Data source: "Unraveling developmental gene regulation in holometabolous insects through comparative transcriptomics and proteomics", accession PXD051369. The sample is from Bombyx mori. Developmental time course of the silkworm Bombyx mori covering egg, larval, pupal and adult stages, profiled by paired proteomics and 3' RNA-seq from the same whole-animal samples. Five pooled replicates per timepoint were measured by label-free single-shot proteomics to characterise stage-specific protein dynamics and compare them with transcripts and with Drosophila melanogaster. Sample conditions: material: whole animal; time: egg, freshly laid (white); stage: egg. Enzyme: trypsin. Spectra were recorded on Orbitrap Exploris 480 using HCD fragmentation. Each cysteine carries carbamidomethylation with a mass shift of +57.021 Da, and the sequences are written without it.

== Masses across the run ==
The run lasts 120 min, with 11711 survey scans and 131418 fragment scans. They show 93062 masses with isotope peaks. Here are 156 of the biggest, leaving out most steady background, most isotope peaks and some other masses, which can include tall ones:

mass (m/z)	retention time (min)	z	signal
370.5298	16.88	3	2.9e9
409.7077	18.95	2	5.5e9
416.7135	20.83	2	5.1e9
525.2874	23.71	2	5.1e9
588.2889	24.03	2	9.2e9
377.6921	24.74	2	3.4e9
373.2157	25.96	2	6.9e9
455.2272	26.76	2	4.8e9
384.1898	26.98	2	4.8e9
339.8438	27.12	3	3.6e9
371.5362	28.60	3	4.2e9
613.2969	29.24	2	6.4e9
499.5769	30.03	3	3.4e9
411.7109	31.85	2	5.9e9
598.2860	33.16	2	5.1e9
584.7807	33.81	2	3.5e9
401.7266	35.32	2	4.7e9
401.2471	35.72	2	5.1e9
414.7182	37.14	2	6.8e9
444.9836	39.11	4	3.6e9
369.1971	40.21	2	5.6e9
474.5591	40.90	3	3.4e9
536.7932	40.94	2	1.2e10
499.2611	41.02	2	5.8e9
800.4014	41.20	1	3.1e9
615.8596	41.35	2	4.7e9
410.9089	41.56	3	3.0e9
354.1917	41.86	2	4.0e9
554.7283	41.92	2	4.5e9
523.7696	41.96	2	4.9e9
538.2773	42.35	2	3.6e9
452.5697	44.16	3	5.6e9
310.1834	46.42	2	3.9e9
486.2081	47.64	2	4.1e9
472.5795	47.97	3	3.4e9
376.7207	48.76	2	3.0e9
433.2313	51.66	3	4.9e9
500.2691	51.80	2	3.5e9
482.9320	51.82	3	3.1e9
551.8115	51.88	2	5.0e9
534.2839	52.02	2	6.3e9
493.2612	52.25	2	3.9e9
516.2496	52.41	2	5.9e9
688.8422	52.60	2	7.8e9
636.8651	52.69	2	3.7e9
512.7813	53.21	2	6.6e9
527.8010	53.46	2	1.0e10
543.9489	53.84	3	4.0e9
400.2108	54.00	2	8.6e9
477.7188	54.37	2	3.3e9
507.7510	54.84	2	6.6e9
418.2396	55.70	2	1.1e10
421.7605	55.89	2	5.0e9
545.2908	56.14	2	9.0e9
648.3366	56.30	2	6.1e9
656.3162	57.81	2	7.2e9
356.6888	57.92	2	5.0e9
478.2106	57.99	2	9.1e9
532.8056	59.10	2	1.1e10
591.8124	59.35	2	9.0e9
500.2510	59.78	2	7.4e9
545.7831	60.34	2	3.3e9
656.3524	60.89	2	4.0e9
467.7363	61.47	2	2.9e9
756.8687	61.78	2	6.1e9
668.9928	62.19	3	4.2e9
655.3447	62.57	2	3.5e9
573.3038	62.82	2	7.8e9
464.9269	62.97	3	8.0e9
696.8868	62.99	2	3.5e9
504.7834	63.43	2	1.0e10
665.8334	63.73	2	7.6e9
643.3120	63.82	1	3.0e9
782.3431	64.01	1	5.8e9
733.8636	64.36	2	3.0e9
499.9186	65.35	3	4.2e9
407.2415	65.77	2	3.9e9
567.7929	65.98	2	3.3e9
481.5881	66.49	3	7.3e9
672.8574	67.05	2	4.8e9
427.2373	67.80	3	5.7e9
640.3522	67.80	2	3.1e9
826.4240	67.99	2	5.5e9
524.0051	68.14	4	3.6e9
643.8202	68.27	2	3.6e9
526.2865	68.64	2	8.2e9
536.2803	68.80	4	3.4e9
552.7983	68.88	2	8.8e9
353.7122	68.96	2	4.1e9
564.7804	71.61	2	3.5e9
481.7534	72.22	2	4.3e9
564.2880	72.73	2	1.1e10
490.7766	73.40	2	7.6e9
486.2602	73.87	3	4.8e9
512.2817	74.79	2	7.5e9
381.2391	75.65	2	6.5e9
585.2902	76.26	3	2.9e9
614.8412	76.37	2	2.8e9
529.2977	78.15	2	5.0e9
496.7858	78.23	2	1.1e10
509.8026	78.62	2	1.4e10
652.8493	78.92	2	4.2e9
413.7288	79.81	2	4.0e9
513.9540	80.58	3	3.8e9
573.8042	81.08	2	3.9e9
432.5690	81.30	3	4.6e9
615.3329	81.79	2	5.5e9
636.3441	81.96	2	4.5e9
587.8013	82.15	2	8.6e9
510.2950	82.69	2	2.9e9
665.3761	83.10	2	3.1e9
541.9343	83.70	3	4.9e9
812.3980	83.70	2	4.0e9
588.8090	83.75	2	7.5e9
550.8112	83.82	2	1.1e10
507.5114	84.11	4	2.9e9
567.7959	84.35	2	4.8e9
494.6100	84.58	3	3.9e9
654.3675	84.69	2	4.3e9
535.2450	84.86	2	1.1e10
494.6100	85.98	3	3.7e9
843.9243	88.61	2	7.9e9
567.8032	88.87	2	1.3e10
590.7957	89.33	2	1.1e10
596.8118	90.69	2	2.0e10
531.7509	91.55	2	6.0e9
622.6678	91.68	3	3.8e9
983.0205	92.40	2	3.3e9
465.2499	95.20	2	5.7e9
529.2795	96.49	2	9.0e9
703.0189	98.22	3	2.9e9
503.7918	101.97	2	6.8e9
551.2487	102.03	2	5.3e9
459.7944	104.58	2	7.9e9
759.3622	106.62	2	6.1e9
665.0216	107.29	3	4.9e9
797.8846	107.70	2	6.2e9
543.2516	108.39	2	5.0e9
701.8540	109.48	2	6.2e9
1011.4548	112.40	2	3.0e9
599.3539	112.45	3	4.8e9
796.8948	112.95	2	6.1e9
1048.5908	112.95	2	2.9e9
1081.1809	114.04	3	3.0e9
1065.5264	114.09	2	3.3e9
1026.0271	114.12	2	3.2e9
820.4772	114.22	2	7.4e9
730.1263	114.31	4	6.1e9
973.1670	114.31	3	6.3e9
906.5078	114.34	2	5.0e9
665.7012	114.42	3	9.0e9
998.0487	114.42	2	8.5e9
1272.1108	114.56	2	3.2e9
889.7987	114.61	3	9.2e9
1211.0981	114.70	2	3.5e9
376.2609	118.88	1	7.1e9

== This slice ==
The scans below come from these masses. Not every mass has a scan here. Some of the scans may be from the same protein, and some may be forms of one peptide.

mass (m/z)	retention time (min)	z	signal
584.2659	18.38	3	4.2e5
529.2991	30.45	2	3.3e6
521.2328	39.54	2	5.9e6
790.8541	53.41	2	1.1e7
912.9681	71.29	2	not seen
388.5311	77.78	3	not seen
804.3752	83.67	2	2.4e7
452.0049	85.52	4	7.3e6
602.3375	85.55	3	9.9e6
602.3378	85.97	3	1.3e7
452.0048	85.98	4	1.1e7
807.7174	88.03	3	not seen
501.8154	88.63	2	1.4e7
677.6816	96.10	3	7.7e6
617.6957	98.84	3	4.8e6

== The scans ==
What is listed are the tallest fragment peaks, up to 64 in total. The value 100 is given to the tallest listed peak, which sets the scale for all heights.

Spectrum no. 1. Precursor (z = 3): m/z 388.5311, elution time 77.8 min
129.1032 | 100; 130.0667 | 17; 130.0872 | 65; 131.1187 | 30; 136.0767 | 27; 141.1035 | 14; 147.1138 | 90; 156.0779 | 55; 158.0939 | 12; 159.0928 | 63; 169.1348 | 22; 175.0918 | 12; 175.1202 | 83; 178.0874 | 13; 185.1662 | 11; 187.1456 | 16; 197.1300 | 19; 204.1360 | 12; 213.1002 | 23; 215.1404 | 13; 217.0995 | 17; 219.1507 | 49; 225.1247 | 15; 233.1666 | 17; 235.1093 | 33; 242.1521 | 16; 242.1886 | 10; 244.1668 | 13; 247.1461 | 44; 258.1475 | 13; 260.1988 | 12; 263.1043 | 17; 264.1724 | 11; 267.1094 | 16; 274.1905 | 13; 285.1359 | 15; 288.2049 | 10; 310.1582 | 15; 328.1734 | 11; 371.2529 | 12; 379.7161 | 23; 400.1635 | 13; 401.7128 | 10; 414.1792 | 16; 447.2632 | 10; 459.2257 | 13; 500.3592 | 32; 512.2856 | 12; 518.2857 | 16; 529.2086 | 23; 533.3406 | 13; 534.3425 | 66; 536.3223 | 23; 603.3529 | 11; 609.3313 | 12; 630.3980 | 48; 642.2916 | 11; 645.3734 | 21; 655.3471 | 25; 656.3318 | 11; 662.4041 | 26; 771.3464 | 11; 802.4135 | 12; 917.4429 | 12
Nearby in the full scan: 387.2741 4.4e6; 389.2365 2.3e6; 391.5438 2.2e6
Match: VFDFHELEK
Probability correct: 99%
Alternatives: none
Annotated peaks:
- y1-H2O, 129.1032
- y2-NH3++, 130.0667
- y1-NH3, 130.0872
- y1, 147.1138
- a2, 219.1507
- b2, 247.1461
- y2-H2O, 258.1475
- y5++, 328.1734
- internal DFH, 400.1635
- y6++, 401.7128
- internal FHE, 414.1792
- y7++, 459.2257
- y4, 518.2857
- internal DFHE, 529.2086
- y5, 655.3471
- y6, 802.4135
- y7, 917.4429

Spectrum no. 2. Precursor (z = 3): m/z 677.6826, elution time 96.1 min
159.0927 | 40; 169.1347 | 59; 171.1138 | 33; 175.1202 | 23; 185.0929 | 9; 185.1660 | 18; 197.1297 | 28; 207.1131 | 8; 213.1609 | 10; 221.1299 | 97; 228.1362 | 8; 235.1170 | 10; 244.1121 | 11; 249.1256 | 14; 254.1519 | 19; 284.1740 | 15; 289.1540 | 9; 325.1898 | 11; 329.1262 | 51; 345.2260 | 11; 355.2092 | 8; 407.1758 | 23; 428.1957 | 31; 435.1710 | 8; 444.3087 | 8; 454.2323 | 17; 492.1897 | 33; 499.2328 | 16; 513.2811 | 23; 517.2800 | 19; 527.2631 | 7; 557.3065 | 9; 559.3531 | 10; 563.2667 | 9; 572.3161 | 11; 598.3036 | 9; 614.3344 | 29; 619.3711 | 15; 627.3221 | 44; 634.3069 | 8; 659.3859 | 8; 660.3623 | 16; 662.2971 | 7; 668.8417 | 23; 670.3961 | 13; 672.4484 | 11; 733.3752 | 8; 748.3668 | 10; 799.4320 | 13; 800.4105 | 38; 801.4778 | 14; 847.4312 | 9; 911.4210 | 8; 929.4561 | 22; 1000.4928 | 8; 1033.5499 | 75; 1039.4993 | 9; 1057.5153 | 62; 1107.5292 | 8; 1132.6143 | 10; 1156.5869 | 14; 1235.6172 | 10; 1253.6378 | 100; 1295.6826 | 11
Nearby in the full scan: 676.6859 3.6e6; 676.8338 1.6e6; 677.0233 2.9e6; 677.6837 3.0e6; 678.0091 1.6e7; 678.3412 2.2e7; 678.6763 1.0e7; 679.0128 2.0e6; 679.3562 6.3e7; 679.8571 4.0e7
Match: TFDGTTLYVPHELPDAVR
Probability correct: 99%
Alternatives: none
Annotated peaks:
- y1, 175.1202
- a2, 221.1299
- b2, 249.1256
- y3, 345.2260
- y9++, 517.2800
- y5, 557.3065
- y6, 670.3961
- y7, 799.4320
- y9, 1033.5499
- y10, 1132.6143
- y11, 1295.6826

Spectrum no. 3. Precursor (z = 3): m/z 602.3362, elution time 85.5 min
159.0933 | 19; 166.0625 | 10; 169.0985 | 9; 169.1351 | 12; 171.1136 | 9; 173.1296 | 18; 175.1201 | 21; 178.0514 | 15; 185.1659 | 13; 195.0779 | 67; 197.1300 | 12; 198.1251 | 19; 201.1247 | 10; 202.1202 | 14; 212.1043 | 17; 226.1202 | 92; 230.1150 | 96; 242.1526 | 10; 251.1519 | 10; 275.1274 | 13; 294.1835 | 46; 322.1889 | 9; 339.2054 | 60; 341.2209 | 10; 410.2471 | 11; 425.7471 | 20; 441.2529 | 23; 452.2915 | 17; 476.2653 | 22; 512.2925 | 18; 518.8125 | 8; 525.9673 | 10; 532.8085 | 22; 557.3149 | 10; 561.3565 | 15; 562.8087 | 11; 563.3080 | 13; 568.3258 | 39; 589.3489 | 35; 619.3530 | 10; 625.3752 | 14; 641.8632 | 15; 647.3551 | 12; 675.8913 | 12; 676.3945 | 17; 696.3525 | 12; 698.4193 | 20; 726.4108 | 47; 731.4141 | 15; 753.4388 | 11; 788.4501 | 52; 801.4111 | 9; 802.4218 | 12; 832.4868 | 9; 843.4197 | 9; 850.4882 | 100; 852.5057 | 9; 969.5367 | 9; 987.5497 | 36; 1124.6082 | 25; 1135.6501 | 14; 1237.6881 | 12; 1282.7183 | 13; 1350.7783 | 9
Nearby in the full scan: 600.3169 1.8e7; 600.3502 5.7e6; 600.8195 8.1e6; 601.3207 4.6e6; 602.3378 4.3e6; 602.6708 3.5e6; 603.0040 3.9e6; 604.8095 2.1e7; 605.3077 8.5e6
Match: TQPQLLHHPQLAFFK
Probability correct: 99%
Alternatives: none
Annotated peaks:
- internal QP-CO, 198.1251
- a2, 202.1202
- b2-H2O, 212.1043
- internal QP, 226.1202
- b2, 230.1150
- internal QL, 242.1526
- internal LH, 251.1519
- internal HH, 275.1274
- y2, 294.1835
- internal PQL, 339.2054
- y7++, 425.7471
- y3, 441.2529
- internal PQLL, 452.2915
- internal HPQL, 476.2653
- y4, 512.2925
- y13+++, 525.9673
- internal PQLAF, 557.3149
- y9++, 562.8087
- y9++ iso1, 563.3080
- internal PQLLH, 589.3489
- y10++, 619.3530
- y5, 625.3752
- b11++, 647.3551
- y11++, 675.8913
- y11++ iso1, 676.3945
- internal PQLLHH, 726.4108
- y12-NH3++, 731.4141
- y6, 753.4388
- y13++, 788.4501
- y7, 850.4882
- y8, 987.5497
- y9, 1124.6082
- y10, 1237.6881
- y11, 1350.7783

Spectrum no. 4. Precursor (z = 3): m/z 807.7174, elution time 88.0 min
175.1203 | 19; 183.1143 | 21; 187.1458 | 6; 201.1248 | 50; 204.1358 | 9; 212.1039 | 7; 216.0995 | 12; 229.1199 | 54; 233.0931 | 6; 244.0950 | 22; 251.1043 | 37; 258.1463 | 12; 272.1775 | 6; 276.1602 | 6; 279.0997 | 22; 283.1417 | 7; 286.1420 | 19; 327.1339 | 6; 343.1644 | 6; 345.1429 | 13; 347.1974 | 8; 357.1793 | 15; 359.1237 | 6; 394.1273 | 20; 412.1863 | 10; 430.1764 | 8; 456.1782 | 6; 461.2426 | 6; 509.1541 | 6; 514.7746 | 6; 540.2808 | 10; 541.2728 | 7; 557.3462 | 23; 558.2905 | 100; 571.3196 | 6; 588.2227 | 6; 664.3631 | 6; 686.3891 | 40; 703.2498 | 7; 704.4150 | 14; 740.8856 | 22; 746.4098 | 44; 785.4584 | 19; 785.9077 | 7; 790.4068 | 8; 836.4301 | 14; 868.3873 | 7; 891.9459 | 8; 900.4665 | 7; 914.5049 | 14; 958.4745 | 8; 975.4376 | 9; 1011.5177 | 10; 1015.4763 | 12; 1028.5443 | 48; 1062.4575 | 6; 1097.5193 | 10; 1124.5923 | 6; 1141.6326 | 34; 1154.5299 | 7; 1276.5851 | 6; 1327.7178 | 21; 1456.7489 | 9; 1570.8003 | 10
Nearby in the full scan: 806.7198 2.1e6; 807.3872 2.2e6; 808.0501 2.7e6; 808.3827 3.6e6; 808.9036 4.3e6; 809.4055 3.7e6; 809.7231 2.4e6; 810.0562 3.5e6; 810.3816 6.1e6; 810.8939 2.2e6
Match: IDYDDQTNEWLNEVKPNAEK
Probability correct: 99%
Alternatives: none
Annotated peaks:
- a2, 201.1248
- internal PN, 212.1039
- internal TN, 216.0995
- b2, 229.1199
- internal DQ, 244.0950
- internal DY-CO, 251.1043
- y2-H2O, 258.1463
- y2, 276.1602
- internal DY, 279.0997
- internal PNA, 283.1417
- internal DQT-H2O, 327.1339
- internal NEV, 343.1644
- internal DQT, 345.1429
- y3, 347.1974
- internal LNE, 357.1793
- internal DDQ, 359.1237
- internal DYD, 394.1273
- internal PNAE, 412.1863
- internal NEW, 430.1764
- y4, 461.2426
- internal DYDD, 509.1541
- y9++, 514.7746
- y5-H2O, 540.2808
- y5-NH3, 541.2728
- y5, 558.2905
- y10++, 571.3196
- y11++, 664.3631
- y6, 686.3891
- y7, 785.4584
- y13++, 785.9077
- y14++, 836.4301
- y15-NH3++, 891.9459
- y15++, 900.4665
- y8, 914.5049
- y9-NH3, 1011.5177
- y17++, 1015.4763
- y9, 1028.5443
- y10-NH3, 1124.5923
- y10, 1141.6326
- y19++, 1154.5299
- y11, 1327.7178
- y12, 1456.7489
- y13, 1570.8003

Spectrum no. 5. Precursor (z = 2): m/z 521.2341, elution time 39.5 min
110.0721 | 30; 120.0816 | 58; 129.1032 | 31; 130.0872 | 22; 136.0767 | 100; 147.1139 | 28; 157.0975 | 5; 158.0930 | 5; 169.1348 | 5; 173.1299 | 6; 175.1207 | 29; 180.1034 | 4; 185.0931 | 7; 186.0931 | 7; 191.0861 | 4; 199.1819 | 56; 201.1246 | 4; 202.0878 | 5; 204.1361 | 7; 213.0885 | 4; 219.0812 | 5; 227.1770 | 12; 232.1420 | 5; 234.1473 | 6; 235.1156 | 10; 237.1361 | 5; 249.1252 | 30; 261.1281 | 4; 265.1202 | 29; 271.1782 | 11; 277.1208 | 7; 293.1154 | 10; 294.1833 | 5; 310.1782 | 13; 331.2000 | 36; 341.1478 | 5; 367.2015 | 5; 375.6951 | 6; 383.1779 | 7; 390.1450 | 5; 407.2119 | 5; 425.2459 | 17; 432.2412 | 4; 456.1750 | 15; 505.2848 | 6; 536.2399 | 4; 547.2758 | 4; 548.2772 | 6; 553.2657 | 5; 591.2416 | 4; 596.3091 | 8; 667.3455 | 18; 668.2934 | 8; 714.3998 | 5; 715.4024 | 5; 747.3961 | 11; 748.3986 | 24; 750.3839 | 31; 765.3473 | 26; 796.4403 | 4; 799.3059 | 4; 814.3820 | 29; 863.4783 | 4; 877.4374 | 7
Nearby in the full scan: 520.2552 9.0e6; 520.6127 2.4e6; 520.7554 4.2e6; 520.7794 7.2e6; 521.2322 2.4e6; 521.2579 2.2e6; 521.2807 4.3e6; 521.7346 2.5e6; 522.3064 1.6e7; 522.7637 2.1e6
Match: FEPDQDYK
Probability correct: 98%
Alternatives: none
Annotated peaks:
- Imm-F, 120.0816
- y1-H2O, 129.1032
- y1-NH3, 130.0872
- Imm-Y, 136.0767
- y1, 147.1139
- a2, 249.1252
- b2, 277.1208
- y2, 310.1782
- internal PDQ, 341.1478
- y6++, 383.1779
- internal PDQD, 456.1750
- y4-NH3, 536.2399
- y4, 553.2657
- y5, 668.2934
- y6, 765.3473

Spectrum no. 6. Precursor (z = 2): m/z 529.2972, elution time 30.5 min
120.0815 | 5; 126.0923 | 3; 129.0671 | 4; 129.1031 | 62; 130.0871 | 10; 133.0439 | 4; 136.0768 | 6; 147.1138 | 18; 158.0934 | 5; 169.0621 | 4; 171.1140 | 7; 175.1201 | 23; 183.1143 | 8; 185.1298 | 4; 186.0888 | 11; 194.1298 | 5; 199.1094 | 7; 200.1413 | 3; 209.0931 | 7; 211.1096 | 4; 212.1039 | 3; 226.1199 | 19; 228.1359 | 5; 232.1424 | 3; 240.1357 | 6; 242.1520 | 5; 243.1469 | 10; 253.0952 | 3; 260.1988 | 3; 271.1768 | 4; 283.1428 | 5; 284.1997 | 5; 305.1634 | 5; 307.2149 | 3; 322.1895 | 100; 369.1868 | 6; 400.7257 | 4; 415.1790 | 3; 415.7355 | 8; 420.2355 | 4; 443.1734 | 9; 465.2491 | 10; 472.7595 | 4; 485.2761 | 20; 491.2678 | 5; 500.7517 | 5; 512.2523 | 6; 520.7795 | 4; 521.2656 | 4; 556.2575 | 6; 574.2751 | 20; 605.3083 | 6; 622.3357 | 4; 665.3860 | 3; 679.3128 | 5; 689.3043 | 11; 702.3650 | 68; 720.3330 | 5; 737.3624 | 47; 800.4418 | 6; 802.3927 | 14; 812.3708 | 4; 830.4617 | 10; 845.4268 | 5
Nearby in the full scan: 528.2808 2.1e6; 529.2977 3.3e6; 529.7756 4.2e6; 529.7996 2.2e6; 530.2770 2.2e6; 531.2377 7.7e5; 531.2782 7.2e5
Match: LNKPNACIK
Probability correct: 99%
Alternatives: none
Annotated peaks:
- y1-H2O, 129.1031
- y1-NH3, 130.0871
- Imm-C(cam), 133.0439
- y1, 147.1138
- a2, 200.1413
- b2-NH3, 211.1096
- b2, 228.1359
- y2, 260.1988
- internal PNA, 283.1428
- y7++, 415.7355
- internal PNAC, 443.1734
- y8++, 472.7595
- y4, 491.2678
- internal PNACI, 556.2575
- y5, 605.3083
- y6, 702.3650
- y7, 830.4617

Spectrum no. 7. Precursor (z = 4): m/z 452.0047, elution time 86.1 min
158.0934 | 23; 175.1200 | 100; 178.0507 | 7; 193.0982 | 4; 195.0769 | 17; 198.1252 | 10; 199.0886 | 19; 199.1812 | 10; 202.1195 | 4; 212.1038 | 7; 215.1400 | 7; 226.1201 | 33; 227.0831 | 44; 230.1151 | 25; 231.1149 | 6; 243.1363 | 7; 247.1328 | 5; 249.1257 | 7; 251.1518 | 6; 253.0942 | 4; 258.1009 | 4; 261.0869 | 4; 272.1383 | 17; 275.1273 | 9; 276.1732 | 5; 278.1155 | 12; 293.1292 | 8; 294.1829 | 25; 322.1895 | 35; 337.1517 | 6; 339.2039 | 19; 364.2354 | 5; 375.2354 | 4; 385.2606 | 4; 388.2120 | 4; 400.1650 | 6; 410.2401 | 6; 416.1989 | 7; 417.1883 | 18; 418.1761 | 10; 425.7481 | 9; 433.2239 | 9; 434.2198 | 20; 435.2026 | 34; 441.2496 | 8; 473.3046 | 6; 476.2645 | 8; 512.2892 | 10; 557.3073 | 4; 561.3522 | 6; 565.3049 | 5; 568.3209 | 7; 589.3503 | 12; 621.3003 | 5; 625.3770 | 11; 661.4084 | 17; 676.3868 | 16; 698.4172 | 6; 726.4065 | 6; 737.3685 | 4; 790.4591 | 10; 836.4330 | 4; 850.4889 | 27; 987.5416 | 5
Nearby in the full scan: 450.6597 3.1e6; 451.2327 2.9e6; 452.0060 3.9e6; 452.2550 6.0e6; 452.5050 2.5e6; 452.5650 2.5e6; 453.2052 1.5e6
Same neutral mass as scan 3, at another charge. Shared peaks include scan 3's b2, y2, y3, y4, y5, y7, y7++ and y8.
Match: TQPQLLHHPQLAFFK
Probability correct: 99%
Alternatives: none
Annotated peaks:
- a2, 202.1195
- b2-H2O, 212.1038
- b2, 230.1151
- y2-H2O, 276.1732
- y2, 294.1829
- y7++, 425.7481
- y3, 441.2496
- y4, 512.2892
- y5, 625.3770
- y7, 850.4889
- y8, 987.5416

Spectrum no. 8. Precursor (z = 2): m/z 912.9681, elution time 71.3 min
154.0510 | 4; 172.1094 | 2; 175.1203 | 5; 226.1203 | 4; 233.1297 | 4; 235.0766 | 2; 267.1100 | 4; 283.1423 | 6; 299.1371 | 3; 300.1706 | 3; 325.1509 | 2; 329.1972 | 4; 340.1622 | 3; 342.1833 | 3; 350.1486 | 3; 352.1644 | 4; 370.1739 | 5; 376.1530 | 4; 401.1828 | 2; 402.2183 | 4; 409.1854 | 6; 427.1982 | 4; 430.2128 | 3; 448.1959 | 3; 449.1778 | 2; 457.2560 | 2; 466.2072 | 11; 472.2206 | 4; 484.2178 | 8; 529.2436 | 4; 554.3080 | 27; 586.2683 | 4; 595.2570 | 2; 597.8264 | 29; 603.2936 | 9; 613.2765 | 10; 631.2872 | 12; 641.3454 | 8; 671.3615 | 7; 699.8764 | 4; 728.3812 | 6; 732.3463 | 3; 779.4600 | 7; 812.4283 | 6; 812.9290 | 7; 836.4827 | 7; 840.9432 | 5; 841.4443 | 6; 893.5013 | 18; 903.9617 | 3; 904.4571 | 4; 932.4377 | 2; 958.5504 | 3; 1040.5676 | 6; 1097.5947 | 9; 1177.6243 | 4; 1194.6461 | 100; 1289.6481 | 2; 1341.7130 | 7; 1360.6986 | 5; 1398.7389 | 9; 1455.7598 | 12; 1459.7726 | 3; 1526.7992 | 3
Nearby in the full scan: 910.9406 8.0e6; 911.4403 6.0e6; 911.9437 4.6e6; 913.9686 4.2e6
Match: SGGPAGGFPGFGGPKPGAGPR
Probability correct: 99%
Alternatives: none
Annotated peaks:
- y1, 175.1203
- internal GPA, 226.1203
- internal GGPA, 283.1423
- b4, 299.1371
- y3, 329.1972
- b5-H2O, 352.1644
- b5, 370.1739
- b6-H2O, 409.1854
- b6, 427.1982
- internal PAGGF, 430.2128
- y5, 457.2560
- b7-H2O, 466.2072
- b7, 484.2178
- y6, 554.3080
- y13++, 597.8264
- a8, 603.2936
- b8-H2O, 613.2765
- b8, 631.2872
- y14++, 671.3615
- y15++, 699.8764
- y16++, 728.3812
- y8, 779.4600
- y18++, 812.4283
- y18++ iso1, 812.9290
- y9, 836.4827
- y19++, 840.9432
- y19++ iso1, 841.4443
- y10, 893.5013
- prec-H2O++, 903.9617
- prec-NH3++, 904.4571
- b11, 932.4377
- y11, 1040.5676
- y12, 1097.5947
- y13-NH3, 1177.6243
- y13, 1194.6461
- y14, 1341.7130
- y15, 1398.7389
- y16, 1455.7598
- y17, 1526.7992

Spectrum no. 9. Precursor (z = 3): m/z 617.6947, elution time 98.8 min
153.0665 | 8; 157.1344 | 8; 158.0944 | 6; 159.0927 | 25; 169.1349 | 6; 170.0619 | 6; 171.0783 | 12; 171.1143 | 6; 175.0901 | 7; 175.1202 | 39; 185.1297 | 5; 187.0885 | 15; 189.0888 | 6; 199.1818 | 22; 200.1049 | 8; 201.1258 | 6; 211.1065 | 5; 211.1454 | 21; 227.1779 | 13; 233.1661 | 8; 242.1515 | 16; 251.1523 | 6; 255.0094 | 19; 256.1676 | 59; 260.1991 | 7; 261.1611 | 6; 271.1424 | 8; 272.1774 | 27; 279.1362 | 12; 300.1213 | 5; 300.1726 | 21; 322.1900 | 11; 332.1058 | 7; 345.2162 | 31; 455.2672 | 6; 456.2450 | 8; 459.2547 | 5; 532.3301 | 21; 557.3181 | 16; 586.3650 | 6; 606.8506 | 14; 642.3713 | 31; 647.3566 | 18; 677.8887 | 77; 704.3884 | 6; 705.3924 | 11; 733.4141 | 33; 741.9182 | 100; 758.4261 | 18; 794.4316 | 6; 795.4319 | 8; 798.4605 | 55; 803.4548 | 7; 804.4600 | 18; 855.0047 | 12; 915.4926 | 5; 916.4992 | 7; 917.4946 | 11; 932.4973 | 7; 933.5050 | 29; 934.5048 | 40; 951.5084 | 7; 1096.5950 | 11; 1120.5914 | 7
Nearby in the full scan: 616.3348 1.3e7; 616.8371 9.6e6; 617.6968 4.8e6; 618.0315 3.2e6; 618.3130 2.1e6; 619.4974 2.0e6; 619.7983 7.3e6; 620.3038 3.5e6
Match: AALLQAAVGAARPEPFLR
Probability correct: 99%
Alternatives: none
Annotated peaks:
- internal AL-CO, 157.1344
- y1-NH3, 158.0944
- internal AV, 171.1143
- y1, 175.1202
- internal AL, 185.1297
- internal LL-CO, 199.1818
- internal QA, 200.1049
- internal LL, 227.1779
- internal FL-CO, 233.1661
- internal LQ, 242.1515
- b3, 256.1676
- internal FL, 261.1611
- internal QAA, 271.1424
- y4, 532.3301
- y10++, 557.3181
- y11++, 606.8506
- y12++, 642.3713
- y13++, 677.8887
- y14++, 741.9182
- y6, 758.4261
- y15++, 798.4605
- y16++, 855.0047
- y10-NH3, 1096.5950

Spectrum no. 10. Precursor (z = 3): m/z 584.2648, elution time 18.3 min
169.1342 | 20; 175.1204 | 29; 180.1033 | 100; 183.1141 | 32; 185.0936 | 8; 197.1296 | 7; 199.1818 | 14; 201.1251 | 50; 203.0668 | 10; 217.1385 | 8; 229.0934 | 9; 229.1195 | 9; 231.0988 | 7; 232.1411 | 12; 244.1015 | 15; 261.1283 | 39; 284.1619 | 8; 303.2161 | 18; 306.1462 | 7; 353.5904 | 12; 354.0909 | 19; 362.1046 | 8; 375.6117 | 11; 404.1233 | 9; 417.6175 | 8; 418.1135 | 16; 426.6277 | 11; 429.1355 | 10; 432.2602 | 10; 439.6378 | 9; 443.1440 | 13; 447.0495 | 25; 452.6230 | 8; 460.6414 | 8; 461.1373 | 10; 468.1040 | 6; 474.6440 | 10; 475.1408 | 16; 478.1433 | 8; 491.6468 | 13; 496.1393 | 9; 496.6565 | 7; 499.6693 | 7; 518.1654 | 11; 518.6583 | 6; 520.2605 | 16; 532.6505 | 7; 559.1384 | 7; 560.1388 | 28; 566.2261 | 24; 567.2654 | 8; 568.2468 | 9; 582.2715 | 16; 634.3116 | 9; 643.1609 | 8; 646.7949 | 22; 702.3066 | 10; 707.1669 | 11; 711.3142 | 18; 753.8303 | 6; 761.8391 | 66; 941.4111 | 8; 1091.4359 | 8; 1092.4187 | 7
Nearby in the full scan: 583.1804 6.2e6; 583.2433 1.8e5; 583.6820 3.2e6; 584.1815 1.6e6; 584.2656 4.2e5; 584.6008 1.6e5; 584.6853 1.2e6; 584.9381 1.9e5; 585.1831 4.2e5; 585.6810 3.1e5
Match: EVTEEERDESDEKR
Probability correct: 99%
Alternatives: none
Annotated peaks:
- y1, 175.1204
- a2, 201.1251
- b2, 229.1195
- y2, 303.2161
- y3, 432.2602
- y9++, 582.2715
- y10++, 646.7949
- y11-H2O++, 702.3066
- y11++, 711.3142
- y12++, 761.8391

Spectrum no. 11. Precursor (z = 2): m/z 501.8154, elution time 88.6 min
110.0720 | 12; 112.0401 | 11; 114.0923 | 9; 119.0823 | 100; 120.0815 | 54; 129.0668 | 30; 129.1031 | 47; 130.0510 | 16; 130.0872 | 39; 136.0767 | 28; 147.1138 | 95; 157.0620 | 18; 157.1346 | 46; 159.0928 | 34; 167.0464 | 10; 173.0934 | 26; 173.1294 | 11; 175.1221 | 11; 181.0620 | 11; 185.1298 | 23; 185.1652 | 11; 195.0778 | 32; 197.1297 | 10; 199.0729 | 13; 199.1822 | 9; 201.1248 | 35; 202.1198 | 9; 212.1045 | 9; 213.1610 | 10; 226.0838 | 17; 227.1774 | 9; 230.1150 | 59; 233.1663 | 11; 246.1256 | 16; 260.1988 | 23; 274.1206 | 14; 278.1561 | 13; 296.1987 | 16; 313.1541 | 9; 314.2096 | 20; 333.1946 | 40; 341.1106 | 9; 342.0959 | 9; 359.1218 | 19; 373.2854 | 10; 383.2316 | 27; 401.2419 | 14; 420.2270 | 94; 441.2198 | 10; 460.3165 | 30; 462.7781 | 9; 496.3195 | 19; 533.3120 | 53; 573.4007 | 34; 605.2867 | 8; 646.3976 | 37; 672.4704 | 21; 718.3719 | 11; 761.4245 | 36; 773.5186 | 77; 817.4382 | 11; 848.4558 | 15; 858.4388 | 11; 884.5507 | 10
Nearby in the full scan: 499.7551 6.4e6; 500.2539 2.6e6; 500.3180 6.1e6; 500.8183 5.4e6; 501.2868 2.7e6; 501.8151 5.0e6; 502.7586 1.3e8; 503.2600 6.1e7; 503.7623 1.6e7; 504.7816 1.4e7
Match: TQTVLSLIK
Probability correct: 99%
Alternatives: none
Annotated peaks:
- y1-H2O, 129.1031
- y1-NH3, 130.0872
- y1, 147.1138
- a2, 202.1198
- b2-H2O, 212.1045
- b2, 230.1150
- y2, 260.1988
- internal TVL-H2O, 296.1987
- b3-H2O, 313.1541
- internal TVL, 314.2096
- y3, 373.2854
- internal TVLS, 401.2419
- y4, 460.3165
- y5, 573.4007
- y6, 672.4704
- y7, 773.5186
- y8-NH3, 884.5507

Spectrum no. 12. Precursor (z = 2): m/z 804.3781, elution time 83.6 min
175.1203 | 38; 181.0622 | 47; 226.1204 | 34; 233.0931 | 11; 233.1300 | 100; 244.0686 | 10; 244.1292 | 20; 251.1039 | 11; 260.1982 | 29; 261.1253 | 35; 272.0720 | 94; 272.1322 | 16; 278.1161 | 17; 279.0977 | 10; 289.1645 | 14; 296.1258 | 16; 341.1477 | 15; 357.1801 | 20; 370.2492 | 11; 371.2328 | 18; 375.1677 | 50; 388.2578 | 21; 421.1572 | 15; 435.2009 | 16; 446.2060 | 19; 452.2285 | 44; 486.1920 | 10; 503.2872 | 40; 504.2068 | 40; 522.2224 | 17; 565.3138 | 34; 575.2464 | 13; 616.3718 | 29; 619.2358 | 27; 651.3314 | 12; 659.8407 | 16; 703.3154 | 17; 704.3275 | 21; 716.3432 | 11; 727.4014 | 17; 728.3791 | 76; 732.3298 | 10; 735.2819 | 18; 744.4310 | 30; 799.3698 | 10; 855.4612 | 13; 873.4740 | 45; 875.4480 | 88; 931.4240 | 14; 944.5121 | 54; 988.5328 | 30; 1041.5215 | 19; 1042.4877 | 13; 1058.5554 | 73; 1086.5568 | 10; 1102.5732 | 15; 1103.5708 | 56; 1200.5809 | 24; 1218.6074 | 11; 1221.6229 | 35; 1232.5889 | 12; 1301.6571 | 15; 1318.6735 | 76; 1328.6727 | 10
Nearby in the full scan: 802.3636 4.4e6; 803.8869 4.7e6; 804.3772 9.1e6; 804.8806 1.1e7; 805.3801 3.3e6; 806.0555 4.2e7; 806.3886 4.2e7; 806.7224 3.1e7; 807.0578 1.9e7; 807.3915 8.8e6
Match: (+42.01)-SCPYNAEQLDQLK
Probability correct: 99%
Alternatives: none
Annotated peaks:
- y2, 260.1982
- b2-H2O, 272.0720
- internal QLD, 357.1801
- y3-H2O, 370.2492
- y3-NH3, 371.2328
- internal PYN, 375.1677
- y3, 388.2578
- internal CPY, 421.1572
- internal PYNA, 446.2060
- y4, 503.2872
- internal PYNAE, 575.2464
- y5, 616.3718
- y11-NH3++, 651.3314
- y11++, 659.8407
- y6-NH3, 727.4014
- b6, 735.2819
- y6, 744.4310
- y7-H2O, 855.4612
- y7, 873.4740
- y8, 944.5121
- y9-NH3, 1041.5215
- y9, 1058.5554
- y10, 1221.6229
- y11-NH3, 1301.6571
- y11, 1318.6735

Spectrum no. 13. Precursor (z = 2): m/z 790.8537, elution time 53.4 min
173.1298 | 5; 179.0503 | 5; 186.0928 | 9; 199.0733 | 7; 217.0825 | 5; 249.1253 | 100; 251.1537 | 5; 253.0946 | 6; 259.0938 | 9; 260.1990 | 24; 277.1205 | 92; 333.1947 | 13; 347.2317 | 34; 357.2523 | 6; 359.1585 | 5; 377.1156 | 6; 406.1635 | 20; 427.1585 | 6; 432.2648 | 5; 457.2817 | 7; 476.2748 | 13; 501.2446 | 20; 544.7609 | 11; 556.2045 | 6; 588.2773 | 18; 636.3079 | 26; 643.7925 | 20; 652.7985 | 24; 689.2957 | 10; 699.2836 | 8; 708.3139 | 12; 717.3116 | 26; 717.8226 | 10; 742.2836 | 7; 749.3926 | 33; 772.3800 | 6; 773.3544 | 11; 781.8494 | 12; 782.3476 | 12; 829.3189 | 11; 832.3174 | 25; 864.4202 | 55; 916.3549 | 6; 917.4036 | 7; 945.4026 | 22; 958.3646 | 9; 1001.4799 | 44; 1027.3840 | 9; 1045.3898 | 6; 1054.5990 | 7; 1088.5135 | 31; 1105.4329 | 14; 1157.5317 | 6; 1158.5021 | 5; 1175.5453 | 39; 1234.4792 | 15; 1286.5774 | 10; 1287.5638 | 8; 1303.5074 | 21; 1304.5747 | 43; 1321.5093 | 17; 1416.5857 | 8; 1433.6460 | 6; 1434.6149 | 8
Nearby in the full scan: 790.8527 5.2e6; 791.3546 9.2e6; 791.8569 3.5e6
Match: FEESSHDLCESLK
Probability correct: 99%
Alternatives: none
Annotated peaks:
- internal ES-H2O, 199.0733
- internal ES, 217.0825
- a2, 249.1253
- internal HD, 253.0946
- internal EE, 259.0938
- y2, 260.1990
- b2, 277.1205
- y3, 347.2317
- internal CES, 377.1156
- b3, 406.1635
- internal SSHD, 427.1585
- y4, 476.2748
- y8++, 501.2446
- y9++, 544.7609
- y10++, 588.2773
- y5, 636.3079
- y11-H2O++, 643.7925
- y11++, 652.7985
- b6-H2O, 699.2836
- y12-H2O++, 708.3139
- y6, 749.3926
- prec-H2O++, 781.8494
- prec-NH3++, 782.3476
- b7, 832.3174
- y7, 864.4202
- a8, 917.4036
- b8, 945.4026
- y8, 1001.4799
- y9, 1088.5135
- b9, 1105.4329
- y10-H2O, 1157.5317
- y10, 1175.5453
- b10, 1234.4792
- y11-H2O, 1286.5774
- y11-NH3, 1287.5638
- b11-H2O, 1303.5074
- b11, 1321.5093
- b12-H2O, 1416.5857

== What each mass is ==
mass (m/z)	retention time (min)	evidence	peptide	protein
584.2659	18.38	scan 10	EVTEEERDESDEKR	STI1 domain-containing protein (A0A8R2AL80)
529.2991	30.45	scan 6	LNKPNACIK	STI1 domain-containing protein (A0A8R2AL80)
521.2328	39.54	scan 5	FEPDQDYK	AGO3
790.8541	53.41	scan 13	FEESSHDLCESLK	STI1 domain-containing protein (A0A8R2AL80)
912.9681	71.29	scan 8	SGGPAGGFPGFGGPKPGAGPR	STI1 domain-containing protein (A0A8R2AL80)
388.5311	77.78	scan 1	VFDFHELEK	Ubiquitin-protein ligase E3A (A0A8R2AJC1)
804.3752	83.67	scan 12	(+42.01)-SCPYNAEQLDQLK	STI1 domain-containing protein (A0A8R2AL80)
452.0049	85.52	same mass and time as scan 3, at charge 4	TQPQLLHHPQLAFFK	STI1 domain-containing protein (A0A8R2AL80)
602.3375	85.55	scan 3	TQPQLLHHPQLAFFK	STI1 domain-containing protein (A0A8R2AL80)
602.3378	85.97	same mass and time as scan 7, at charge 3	TQPQLLHHPQLAFFK	STI1 domain-containing protein (A0A8R2AL80)
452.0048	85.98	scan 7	TQPQLLHHPQLAFFK	STI1 domain-containing protein (A0A8R2AL80)
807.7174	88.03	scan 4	IDYDDQTNEWLNEVKPNAEK	STI1 domain-containing protein (A0A8R2AL80)
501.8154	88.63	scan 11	TQTVLSLIK	AGO3
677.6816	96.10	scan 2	TFDGTTLYVPHELPDAVR	AGO3
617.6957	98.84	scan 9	AALLQAAVGAARPEPFLR	Ubiquitin-protein ligase E3A (A0A8R2AJC1)

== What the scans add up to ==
- Scans 1 and 9: 2 peptides of Ubiquitin-protein ligase E3A (101742545, A0A8R2AJC1). These scans cover residues 541-558 and 799-807 of its 910 residues.
- Scans 2, 5 and 11: 3 peptides of Piwi-like protein Ago3 (AGO3, A9ZSZ2). These scans cover residues 199-206, 224-241 and 337-345 of its 926 residues.
- Scans 3, 4, 6, 7, 8, 10, 12 and 13: 7 peptides of STI1 domain-containing protein (101742938, A0A8R2AL80). These scans cover residues 2-14, 22-36, 109-122, 165-173, 202-234 and 363-383 of its 393 residues.